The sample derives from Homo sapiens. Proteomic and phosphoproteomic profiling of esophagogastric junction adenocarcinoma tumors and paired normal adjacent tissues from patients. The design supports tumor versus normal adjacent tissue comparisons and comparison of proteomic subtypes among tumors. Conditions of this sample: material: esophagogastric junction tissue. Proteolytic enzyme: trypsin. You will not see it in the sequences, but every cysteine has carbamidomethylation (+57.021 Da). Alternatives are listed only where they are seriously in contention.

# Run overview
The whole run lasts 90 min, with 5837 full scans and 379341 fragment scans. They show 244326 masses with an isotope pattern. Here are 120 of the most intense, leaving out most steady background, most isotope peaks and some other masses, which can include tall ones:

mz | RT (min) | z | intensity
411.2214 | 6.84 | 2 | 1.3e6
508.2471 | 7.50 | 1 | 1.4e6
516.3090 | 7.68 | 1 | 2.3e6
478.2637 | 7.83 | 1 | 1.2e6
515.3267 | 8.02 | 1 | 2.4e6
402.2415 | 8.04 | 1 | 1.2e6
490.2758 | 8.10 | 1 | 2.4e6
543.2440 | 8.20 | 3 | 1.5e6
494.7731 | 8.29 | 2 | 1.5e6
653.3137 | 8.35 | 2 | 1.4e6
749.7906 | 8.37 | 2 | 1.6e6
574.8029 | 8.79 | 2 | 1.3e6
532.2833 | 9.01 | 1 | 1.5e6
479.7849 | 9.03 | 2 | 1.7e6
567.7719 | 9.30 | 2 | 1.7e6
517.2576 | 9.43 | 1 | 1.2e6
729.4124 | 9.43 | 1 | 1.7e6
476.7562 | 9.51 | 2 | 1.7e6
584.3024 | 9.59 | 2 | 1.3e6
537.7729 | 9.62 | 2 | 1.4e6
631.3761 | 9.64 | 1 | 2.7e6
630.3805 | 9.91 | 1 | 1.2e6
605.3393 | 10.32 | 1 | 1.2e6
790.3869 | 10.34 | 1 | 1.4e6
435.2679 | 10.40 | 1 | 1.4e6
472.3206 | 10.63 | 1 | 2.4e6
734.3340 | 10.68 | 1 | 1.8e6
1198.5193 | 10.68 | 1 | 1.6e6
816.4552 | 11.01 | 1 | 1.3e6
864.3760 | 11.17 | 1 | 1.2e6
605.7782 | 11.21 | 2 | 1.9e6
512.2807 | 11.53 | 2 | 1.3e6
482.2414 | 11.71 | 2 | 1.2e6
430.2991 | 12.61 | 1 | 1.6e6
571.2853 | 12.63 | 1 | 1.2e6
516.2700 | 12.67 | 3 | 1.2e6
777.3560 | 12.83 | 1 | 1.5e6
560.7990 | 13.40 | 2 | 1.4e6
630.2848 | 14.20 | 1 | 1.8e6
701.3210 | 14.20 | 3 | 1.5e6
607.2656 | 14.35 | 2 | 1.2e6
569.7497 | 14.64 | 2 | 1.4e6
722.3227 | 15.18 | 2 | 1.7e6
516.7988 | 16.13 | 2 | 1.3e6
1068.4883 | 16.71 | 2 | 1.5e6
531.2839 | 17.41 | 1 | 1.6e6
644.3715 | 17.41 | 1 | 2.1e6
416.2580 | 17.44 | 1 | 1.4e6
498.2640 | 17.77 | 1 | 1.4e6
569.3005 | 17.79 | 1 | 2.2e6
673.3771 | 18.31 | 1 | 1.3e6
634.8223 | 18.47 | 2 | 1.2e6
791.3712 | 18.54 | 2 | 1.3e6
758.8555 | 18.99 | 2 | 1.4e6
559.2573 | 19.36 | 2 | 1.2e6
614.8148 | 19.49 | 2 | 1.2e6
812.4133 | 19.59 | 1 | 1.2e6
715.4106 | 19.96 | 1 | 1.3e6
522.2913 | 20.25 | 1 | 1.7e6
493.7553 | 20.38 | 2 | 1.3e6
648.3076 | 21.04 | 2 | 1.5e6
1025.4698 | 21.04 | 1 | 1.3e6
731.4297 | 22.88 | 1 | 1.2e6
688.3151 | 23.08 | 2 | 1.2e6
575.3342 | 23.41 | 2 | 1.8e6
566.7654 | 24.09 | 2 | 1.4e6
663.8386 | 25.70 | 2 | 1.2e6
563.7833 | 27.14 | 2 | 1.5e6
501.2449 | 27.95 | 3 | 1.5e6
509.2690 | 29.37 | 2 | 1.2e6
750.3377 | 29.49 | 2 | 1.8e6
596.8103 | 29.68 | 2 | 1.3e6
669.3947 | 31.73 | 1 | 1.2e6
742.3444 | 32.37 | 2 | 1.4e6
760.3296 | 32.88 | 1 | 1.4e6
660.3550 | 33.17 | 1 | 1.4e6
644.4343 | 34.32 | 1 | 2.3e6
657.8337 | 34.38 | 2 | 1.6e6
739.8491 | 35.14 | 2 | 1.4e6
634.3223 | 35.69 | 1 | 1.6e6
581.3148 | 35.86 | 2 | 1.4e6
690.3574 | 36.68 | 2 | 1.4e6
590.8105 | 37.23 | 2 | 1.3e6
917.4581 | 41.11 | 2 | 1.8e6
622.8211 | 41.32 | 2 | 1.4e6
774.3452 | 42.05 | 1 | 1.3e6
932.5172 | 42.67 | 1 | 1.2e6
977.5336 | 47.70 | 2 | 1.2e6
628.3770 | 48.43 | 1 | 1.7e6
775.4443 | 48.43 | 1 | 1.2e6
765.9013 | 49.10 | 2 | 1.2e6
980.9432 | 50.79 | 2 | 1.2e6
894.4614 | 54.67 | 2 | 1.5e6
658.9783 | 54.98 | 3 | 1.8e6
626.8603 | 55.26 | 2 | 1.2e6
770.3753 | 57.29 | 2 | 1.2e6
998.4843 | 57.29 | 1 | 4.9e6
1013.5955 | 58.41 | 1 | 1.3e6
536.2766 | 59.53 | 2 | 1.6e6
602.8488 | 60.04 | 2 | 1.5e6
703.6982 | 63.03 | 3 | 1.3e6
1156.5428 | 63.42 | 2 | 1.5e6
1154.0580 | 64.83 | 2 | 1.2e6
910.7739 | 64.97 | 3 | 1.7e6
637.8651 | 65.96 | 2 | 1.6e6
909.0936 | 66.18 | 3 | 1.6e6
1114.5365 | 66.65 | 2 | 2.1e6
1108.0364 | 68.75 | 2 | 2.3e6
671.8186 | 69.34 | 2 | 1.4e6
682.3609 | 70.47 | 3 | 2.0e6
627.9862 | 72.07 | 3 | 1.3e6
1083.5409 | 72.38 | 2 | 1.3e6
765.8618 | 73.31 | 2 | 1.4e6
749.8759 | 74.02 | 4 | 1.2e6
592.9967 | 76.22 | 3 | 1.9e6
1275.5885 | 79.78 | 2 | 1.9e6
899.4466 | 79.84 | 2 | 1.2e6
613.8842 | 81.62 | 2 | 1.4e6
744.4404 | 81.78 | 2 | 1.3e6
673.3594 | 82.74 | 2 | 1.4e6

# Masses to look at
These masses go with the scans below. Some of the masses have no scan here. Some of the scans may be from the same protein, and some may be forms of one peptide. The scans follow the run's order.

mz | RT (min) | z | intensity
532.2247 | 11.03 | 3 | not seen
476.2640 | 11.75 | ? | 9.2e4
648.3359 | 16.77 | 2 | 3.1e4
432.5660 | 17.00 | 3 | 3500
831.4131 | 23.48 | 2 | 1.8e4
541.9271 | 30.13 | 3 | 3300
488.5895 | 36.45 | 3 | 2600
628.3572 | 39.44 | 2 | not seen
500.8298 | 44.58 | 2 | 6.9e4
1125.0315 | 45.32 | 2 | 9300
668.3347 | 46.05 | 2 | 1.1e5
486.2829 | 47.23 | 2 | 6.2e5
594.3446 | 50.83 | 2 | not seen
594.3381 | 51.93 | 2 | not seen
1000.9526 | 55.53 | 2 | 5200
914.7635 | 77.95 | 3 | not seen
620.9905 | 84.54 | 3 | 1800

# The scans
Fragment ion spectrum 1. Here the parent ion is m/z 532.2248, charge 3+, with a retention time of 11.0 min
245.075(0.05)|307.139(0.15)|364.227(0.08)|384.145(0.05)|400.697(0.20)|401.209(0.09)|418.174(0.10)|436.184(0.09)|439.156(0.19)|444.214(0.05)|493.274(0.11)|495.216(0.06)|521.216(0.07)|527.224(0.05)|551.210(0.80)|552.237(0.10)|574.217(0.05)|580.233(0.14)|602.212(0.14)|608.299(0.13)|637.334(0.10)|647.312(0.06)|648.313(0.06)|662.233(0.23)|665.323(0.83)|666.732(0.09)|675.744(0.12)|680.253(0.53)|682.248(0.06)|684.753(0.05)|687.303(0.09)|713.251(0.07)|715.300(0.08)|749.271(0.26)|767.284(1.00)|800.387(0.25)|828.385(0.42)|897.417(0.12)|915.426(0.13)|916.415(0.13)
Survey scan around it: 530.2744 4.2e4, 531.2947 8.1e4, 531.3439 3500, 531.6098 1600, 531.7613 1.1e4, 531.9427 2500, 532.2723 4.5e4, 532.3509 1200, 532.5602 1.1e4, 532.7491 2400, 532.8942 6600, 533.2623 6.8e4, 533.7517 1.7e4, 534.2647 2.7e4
Hits:
  IIHEDGYSEDECK 0.99
From: Guanine nucleotide-binding protein G(i) subunit alpha-3 (GNAI3, P08754)
Annotation: y6 = 767.284, b6 = 665.323, y4 = 551.210, y5 = 680.253, b7 = 828.385, y6-H2O = 749.271, a7 = 800.387, internal HEDG = 439.156, y2 = 307.139, b5 = 608.299, y11-H2O²⁺ = 675.744, b4 = 493.274, y3-H2O = 418.174, y3 = 436.184, b6-H2O = 647.312, internal IHED = 495.216, internal ED = 245.075, y11²⁺ = 684.753, y6²⁺ = 384.145

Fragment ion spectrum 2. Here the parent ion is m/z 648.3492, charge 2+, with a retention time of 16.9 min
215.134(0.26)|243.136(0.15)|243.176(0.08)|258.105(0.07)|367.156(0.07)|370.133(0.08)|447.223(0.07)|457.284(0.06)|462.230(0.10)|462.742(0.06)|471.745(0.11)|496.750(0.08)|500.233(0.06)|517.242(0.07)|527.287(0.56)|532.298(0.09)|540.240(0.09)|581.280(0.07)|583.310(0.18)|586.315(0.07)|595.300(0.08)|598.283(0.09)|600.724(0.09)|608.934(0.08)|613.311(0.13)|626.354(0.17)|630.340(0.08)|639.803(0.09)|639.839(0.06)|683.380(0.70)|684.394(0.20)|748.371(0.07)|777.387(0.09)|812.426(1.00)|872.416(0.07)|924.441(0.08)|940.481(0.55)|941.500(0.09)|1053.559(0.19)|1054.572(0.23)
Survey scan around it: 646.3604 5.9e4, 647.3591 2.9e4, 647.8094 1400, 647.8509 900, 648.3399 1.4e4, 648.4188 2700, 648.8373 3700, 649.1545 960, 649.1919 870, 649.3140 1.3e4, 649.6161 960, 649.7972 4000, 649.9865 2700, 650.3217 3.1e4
Hits:
  LELQEGPEKPR 0.99
From: Docking protein 2 (DOK2, O60496)
Annotation: y7 = 812.426, y6 = 683.380, y9²⁺ = 527.287, y8 = 940.481, y9 = 1053.559, y5 = 626.354, b2 = 243.136, b5 = 613.311, y8-NH3²⁺ = 462.230, b5-H2O = 595.300, internal QE = 258.105, parent-NH3²⁺ = 639.839, internal ELQE = 500.233

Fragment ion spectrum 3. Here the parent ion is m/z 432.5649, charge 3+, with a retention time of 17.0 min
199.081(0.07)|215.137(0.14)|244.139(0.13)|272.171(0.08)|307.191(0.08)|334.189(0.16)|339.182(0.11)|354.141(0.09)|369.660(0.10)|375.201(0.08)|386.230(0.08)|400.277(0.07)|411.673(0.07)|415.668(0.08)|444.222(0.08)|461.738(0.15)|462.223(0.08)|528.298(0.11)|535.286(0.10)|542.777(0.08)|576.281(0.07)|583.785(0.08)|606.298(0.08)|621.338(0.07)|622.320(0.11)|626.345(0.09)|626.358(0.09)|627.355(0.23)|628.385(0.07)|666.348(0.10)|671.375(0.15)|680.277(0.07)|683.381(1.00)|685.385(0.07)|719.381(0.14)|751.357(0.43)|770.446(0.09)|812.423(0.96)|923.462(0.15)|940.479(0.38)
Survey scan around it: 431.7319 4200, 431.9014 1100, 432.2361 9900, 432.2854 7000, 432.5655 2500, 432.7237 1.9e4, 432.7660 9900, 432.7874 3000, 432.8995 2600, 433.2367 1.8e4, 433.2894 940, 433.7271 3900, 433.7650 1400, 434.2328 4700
The same neutral mass as scan 2, in a different charge state and at about the same time. The peaks in common include that scan's y5, y6, y7 and y8.
Hits:
  LELQEGPEKPR 0.99
From: Docking protein 2 (DOK2, O60496)
Annotation: y6 = 683.381, y7 = 812.423, y8 = 940.479, y8-H2O²⁺ = 461.738, y8-NH3 = 923.462, a2 = 215.137, y6-NH3 = 666.348, y5 = 626.358, y2 = 272.171

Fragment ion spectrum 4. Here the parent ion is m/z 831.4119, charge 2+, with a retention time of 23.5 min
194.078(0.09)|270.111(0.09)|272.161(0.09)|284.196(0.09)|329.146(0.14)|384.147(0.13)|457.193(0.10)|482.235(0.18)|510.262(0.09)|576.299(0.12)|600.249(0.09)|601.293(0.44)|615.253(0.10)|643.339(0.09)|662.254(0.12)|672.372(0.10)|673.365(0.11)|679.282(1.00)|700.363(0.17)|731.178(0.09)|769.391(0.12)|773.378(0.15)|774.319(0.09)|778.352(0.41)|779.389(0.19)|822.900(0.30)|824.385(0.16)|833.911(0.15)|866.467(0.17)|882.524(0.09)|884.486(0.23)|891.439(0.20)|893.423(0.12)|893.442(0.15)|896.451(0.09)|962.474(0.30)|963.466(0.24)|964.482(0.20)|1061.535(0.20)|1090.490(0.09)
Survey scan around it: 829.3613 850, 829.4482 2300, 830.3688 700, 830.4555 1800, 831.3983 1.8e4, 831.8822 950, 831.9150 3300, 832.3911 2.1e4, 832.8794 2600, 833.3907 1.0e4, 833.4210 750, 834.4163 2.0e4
Hits:
  VQSGQTVALVGNSGCGK 0.90
From: ATP-dependent translocase ABCB1 (ABCB1, P08183)
Annotation: y7 = 679.282, b6 = 601.293, y8 = 778.352, y10 = 962.474, parent-NH3²⁺ = 822.900, b9 = 884.486, y11 = 1061.535, y9 = 891.439, b5-H2O = 482.235, b9-H2O = 866.467, b7 = 700.363, y16-NH3²⁺ = 773.378, y7-NH3 = 662.254, a7 = 672.372, internal TVA = 272.161, internal VAL = 284.196

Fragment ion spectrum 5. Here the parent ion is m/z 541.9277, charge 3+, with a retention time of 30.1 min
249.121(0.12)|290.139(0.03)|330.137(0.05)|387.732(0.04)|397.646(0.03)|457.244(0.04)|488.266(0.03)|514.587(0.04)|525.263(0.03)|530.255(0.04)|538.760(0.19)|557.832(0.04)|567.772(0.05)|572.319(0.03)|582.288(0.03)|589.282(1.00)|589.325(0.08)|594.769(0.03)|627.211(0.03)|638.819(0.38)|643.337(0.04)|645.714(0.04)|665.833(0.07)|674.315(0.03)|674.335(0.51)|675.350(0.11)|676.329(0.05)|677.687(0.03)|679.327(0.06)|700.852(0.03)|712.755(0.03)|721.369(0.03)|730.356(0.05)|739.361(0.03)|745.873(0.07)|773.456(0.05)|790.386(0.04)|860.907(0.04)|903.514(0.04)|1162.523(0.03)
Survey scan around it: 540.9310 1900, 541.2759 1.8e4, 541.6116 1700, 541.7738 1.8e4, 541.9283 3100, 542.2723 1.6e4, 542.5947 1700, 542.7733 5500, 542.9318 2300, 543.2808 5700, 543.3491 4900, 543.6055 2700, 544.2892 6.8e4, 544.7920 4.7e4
Hits:
  EFAVTMRPTEASER 0.90
From: Docking protein 2 (DOK2, O60496)
Annotation: y10²⁺ = 589.282, y12²⁺ = 674.335, y11²⁺ = 638.819, y9²⁺ = 538.760, a2 = 249.121, y12-NH3²⁺ = 665.833, b5-H2O = 530.255, y13-NH3²⁺ = 739.361, y6-H2O = 674.315, internal VTMR = 488.266

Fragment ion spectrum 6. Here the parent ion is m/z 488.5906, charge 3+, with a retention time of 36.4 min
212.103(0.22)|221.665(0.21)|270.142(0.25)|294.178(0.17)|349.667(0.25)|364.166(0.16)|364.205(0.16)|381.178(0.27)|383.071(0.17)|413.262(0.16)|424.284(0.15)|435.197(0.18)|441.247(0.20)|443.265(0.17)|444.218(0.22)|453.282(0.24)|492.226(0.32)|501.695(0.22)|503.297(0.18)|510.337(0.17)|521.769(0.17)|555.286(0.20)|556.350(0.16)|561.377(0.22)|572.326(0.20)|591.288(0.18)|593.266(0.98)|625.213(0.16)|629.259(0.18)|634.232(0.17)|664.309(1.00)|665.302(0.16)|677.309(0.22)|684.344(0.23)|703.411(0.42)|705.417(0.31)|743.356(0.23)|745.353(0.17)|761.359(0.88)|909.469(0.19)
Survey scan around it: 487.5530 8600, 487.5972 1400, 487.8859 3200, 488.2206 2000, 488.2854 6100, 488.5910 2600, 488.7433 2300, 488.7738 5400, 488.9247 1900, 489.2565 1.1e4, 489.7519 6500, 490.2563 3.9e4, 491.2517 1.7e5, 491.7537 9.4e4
Hits:
  KLNISFPATGCQK 0.99
From: Small ribosomal subunit protein eS6 (RPS6, P62753)
Annotation: y6 = 664.309, y5 = 593.266, y7 = 761.359, b6 = 703.411, y4 = 492.226, y7²⁺ = 381.178, internal PAT = 270.142, y7-H2O = 743.356, y3 = 435.197, b5 = 556.350

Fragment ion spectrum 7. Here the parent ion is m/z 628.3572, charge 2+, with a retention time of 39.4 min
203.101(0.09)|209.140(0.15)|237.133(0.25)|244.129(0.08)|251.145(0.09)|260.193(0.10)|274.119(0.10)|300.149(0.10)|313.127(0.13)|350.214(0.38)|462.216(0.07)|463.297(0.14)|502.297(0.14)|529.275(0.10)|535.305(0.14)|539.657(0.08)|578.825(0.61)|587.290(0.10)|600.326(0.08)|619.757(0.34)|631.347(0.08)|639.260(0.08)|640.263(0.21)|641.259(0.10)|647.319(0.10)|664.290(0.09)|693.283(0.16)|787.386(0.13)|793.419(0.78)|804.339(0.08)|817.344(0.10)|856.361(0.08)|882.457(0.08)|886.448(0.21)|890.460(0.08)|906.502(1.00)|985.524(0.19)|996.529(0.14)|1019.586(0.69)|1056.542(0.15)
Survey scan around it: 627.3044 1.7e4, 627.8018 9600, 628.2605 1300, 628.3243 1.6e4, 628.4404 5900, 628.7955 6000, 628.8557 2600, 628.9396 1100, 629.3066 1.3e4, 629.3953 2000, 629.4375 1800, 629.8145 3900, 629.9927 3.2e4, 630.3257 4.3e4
Hits:
  VHILGSFQNIK 0.99
From: RNA-binding protein PNO1 (PNO1, Q9NRX1)
Annotation: y8 = 906.502, y7 = 793.419, y9 = 1019.586, y10²⁺ = 578.825, b3 = 350.214, b2 = 237.133, a2 = 209.140, b4 = 463.297, b9 = 996.529, y4 = 502.297, y2 = 260.193

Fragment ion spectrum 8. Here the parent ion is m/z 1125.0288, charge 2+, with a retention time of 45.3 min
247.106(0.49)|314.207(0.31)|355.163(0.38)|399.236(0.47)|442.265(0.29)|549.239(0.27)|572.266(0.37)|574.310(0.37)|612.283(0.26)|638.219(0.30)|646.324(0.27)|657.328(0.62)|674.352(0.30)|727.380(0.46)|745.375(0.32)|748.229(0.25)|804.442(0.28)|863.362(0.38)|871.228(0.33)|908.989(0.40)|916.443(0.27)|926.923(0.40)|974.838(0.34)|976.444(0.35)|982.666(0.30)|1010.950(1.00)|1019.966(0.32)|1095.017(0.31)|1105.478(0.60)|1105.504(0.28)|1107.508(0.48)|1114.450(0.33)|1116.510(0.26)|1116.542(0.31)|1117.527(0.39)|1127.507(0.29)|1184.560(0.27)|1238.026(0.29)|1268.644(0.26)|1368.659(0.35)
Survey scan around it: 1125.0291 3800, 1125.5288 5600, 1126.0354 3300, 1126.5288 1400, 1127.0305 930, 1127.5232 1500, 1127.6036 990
Hits:
  LVTMQTAGNEVELENAADESK 0.90
From: ATP-dependent translocase ABCB1 (ABCB1, P08183)
Annotation: b6-NH3 = 657.328, b7-H2O = 727.380, y8 = 863.362, y9 = 976.444, b13-H2O = 1368.659, b7 = 745.375, b3 = 314.207, b6 = 674.352, y10 = 1105.504, y5 = 549.239, b9 = 916.443, parent-NH3²⁺ = 1116.510

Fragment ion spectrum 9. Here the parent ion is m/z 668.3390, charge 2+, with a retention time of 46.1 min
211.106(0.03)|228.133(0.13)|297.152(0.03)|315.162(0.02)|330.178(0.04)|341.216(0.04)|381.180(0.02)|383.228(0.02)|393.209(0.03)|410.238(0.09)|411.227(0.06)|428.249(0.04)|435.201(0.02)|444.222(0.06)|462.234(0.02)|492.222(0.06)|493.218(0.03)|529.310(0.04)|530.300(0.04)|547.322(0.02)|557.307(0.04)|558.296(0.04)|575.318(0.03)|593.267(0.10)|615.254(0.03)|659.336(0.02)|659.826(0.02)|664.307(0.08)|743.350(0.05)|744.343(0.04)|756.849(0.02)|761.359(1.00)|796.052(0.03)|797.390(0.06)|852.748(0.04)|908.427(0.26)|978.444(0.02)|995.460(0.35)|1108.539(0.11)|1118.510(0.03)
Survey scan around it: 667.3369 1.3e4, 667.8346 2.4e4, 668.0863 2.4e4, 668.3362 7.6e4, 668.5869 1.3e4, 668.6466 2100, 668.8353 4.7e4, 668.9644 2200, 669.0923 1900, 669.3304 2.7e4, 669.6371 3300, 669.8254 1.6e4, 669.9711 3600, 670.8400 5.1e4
Compared with scan 6, this peptide measures about 128.09 Da lighter. Shared peaks include that scan's y3, y4, y5, y6, y7 and y7²⁺. Shifted by that mass: that scan's b6 to 575.318 (b5 here).
Hits:
  LNISFPATGCQK 0.99
From: Small ribosomal subunit protein eS6 (RPS6, P62753)
Annotation: y7 = 761.359, y9 = 995.460, y8 = 908.427, b2 = 228.133, y10 = 1108.539, y5 = 593.267, b4-H2O = 410.238, y6 = 664.307, b4-NH3 = 411.227, y4 = 492.222, y7-H2O = 743.350, b5-H2O = 557.307, b4 = 428.249, b3 = 341.216, b5-NH3 = 558.296, b2-NH3 = 211.106, b5 = 575.318, internal PATGCQ = 615.254, parent-NH3²⁺ = 659.826, a5 = 547.322, internal NISF = 462.234, y7²⁺ = 381.180, parent-H2O²⁺ = 659.336, y3 = 435.201

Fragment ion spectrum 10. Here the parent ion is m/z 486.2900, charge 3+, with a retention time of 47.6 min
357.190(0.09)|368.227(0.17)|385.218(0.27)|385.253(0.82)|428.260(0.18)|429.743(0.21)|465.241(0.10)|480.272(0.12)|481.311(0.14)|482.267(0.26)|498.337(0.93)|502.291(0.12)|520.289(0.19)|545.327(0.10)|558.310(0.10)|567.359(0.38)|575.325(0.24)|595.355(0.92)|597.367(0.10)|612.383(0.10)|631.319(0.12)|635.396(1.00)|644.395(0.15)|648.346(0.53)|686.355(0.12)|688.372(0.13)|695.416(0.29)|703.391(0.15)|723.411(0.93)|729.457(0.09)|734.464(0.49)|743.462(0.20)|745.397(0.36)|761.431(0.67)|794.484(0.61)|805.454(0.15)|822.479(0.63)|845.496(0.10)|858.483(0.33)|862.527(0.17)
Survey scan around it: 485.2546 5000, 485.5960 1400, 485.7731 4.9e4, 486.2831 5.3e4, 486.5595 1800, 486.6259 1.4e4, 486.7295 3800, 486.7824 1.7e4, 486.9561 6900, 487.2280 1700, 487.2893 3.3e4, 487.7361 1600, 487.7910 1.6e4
Hits:
  LRDPLQVHLPLR 0.99
From: Calcium uniporter protein, mitochondrial (MCU, Q8NE86)
Annotation: y5 = 635.396, y4 = 498.337, b6 = 723.411, b5 = 595.355, y3 = 385.253, b7 = 822.479, a7 = 794.484, y6 = 734.464, a5 = 567.359, a6 = 695.416, b3 = 385.218, b4 = 482.267, internal PLQVH = 575.325, y7 = 862.527, y3-NH3 = 368.227, b7-NH3 = 805.454, y4-NH3 = 481.311, b8²⁺ = 480.272, b4-NH3 = 465.241, y7-NH3 = 845.496

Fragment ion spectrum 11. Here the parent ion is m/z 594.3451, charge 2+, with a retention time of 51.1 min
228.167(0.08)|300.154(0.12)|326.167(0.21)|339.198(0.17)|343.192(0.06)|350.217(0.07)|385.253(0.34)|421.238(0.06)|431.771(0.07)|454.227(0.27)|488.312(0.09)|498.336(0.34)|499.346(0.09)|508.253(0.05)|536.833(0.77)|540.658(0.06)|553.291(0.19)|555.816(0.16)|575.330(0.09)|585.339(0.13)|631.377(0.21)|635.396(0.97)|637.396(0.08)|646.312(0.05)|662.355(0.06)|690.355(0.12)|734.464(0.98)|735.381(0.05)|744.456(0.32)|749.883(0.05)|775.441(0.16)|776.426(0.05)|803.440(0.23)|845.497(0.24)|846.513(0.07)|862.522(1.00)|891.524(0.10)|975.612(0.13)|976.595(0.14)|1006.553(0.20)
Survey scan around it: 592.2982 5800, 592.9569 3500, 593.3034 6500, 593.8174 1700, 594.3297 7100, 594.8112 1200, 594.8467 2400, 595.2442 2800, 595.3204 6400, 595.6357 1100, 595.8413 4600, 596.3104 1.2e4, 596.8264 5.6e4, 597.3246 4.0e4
Against scan 10, this peptide measures about 269.17 Da lighter. The peaks in common include scan 10's y3, y4, y5, y6 and y7. Moved by the same mass: that scan's b6 to 454.227 (b4 here).
Hits:
  DPLQVHLPLR 0.99
From: Calcium uniporter protein, mitochondrial (MCU, Q8NE86)
Annotation: y7 = 862.522, y6 = 734.464, y5 = 635.396, y9²⁺ = 536.833, y4 = 498.336, y3 = 385.253, b4 = 454.227, y7-NH3 = 845.497, b7 = 803.440, b3 = 326.167, b5 = 553.291, internal PLQ = 339.198, a7 = 775.441, y8 = 975.612, parent-H2O²⁺ = 585.339, b6 = 690.355, internal PLQVH = 575.330, y8²⁺ = 488.312, internal VHL = 350.217, y7²⁺ = 431.771, a6 = 662.355

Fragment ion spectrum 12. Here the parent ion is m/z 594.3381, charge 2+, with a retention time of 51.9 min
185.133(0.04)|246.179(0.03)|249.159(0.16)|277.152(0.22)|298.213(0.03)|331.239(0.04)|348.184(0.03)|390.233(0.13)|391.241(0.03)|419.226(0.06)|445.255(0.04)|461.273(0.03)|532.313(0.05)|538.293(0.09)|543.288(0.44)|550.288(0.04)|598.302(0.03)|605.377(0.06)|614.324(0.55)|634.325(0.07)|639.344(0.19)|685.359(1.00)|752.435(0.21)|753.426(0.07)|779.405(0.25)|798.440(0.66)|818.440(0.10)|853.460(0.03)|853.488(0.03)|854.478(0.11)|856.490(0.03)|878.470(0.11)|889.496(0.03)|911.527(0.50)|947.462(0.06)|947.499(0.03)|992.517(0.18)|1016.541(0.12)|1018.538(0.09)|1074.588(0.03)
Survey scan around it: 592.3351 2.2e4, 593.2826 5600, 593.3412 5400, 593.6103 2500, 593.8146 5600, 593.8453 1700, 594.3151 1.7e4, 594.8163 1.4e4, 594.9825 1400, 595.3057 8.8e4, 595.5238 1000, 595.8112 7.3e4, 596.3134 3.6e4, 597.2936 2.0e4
Hits:
  LYLLAAPAAER 0.99
From: Docking protein 2 (DOK2, O60496)
Annotation: y7 = 685.359, y8 = 798.440, y6 = 614.324, y9 = 911.527, y5 = 543.288, b2 = 277.152, a2 = 249.159, b3 = 390.233, internal LLA = 298.213, y10 = 1074.588, internal YLLA = 461.273

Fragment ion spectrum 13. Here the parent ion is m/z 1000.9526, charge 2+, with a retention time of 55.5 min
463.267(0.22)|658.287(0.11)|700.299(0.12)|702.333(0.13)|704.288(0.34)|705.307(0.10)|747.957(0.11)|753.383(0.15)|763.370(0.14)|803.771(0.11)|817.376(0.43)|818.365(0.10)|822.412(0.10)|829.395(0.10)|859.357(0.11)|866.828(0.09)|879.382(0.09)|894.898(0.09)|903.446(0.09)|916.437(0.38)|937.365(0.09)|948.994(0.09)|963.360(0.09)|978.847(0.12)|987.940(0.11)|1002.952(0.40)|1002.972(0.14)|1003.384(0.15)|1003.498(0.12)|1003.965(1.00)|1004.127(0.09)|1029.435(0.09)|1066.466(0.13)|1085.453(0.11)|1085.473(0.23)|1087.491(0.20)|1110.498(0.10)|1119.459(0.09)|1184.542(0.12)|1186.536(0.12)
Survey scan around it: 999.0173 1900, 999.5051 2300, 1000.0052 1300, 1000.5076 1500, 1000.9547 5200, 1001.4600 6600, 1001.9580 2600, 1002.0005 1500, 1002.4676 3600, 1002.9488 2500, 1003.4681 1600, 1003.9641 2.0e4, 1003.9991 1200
Hits:
  DVTCDLIVGCDGAYSTVR 0.90
From: Kynurenine 3-monooxygenase (KMO, O15229)
Annotation: b7 = 817.376, b8 = 916.437, b6 = 704.288, y10 = 1085.473, y7 = 753.383, y14²⁺ = 763.370, y11 = 1184.542

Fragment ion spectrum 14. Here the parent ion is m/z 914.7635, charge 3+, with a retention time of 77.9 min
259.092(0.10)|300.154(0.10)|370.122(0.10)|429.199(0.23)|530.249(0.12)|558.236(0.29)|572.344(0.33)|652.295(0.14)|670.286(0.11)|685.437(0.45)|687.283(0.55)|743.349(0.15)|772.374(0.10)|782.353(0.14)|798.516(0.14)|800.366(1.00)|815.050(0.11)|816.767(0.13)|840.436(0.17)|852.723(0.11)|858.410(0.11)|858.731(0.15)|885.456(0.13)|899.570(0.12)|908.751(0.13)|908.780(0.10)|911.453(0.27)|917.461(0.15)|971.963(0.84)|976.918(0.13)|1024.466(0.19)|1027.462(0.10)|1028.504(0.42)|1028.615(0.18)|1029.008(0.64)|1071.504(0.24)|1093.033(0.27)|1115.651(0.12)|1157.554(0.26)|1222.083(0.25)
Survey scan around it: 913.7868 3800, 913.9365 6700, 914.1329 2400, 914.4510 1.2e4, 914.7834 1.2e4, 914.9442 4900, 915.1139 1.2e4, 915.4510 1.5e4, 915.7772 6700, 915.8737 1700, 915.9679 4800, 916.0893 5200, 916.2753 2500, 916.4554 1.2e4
Hits:
  GIEEEEILPGFILCDPSNLCHSGR 0.90
From: Eukaryotic peptide chain release factor GTP-binding subunit ERF3B (GSPT2, Q8IYD1)
Annotation: b7 = 800.366, y17²⁺ = 971.963, y18²⁺ isotope = 1029.008, b6 = 687.283, y18²⁺ = 1028.504, b5 = 558.236, y19²⁺ = 1093.033, y20²⁺ = 1157.554, y21²⁺ = 1222.083, b4 = 429.199, b7-H2O = 782.353, parent-H2O³⁺ = 908.751, y21³⁺ = 815.050, a7 = 772.374, y9 = 1027.462, b3 = 300.154, internal EE = 259.092

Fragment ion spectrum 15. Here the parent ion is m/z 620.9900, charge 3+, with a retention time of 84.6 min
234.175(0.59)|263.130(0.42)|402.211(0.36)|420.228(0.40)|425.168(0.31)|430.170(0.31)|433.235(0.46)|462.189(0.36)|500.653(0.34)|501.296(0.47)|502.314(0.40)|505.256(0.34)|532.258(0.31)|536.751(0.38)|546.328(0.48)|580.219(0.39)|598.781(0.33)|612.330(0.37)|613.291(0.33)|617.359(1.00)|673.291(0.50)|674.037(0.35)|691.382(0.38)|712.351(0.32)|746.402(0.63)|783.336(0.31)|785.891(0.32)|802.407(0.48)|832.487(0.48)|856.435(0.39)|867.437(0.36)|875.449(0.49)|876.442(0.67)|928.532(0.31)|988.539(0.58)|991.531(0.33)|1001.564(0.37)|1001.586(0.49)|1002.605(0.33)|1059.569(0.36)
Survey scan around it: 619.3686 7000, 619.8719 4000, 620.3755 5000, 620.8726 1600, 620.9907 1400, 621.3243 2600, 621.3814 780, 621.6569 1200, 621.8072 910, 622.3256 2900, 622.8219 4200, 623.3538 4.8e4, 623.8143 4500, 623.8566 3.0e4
Hits:
  QGNEIFLALEEAISAQK 0.90
From: Docking protein 2 (DOK2, O60496)
Annotation: y6 = 617.359, y7 = 746.402, y9 = 988.539, y8 = 875.449, y5 = 546.328, b7 = 802.407, y4 = 433.235, b8-NH3 = 856.435, y10 = 1059.569

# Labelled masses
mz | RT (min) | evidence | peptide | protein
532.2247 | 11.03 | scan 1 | IIHEDGYSEDECK | GNAI3
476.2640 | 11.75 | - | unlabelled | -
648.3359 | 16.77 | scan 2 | LELQEGPEKPR | DOK2
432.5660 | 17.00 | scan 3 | LELQEGPEKPR | DOK2
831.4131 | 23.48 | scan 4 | VQSGQTVALVGNSGCGK | ABCB1
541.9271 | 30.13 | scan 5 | EFAVTMRPTEASER | DOK2
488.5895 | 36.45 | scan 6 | KLNISFPATGCQK | RPS6
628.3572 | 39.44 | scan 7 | VHILGSFQNIK | PNO1
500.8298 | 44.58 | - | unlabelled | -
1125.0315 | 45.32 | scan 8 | LVTMQTAGNEVELENAADESK | ABCB1
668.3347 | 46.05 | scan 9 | LNISFPATGCQK | RPS6
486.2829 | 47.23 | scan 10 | LRDPLQVHLPLR | MCU
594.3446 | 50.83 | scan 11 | DPLQVHLPLR | MCU
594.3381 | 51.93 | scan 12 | LYLLAAPAAER | DOK2
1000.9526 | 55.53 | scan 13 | DVTCDLIVGCDGAYSTVR | KMO
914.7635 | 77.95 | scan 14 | GIEEEEILPGFILCDPSNLCHSGR | GSPT2
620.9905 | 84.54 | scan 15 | QGNEIFLALEEAISAQK | DOK2

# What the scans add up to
- Scans 2, 3, 5, 12 and 15: 4 peptides of Docking protein 2 (DOK2, O60496). These scans cover residues 41-51, 92-102, 150-163 and 230-246 of its 412 residues.
- Scans 4 and 8: 2 peptides of ATP-dependent translocase ABCB1 (ABCB1, P08183). These scans cover residues 417-433 and 625-645 of its 1280 residues.
- Scans 6 and 9: 2 peptides of Small ribosomal subunit protein eS6 (RPS6, P62753). These scans cover residues 2-14 of its 249 residues.
- Scans 10 and 11: 2 peptides of Calcium uniporter protein, mitochondrial (MCU, Q8NE86). These scans cover residues 334-345 of its 351 residues.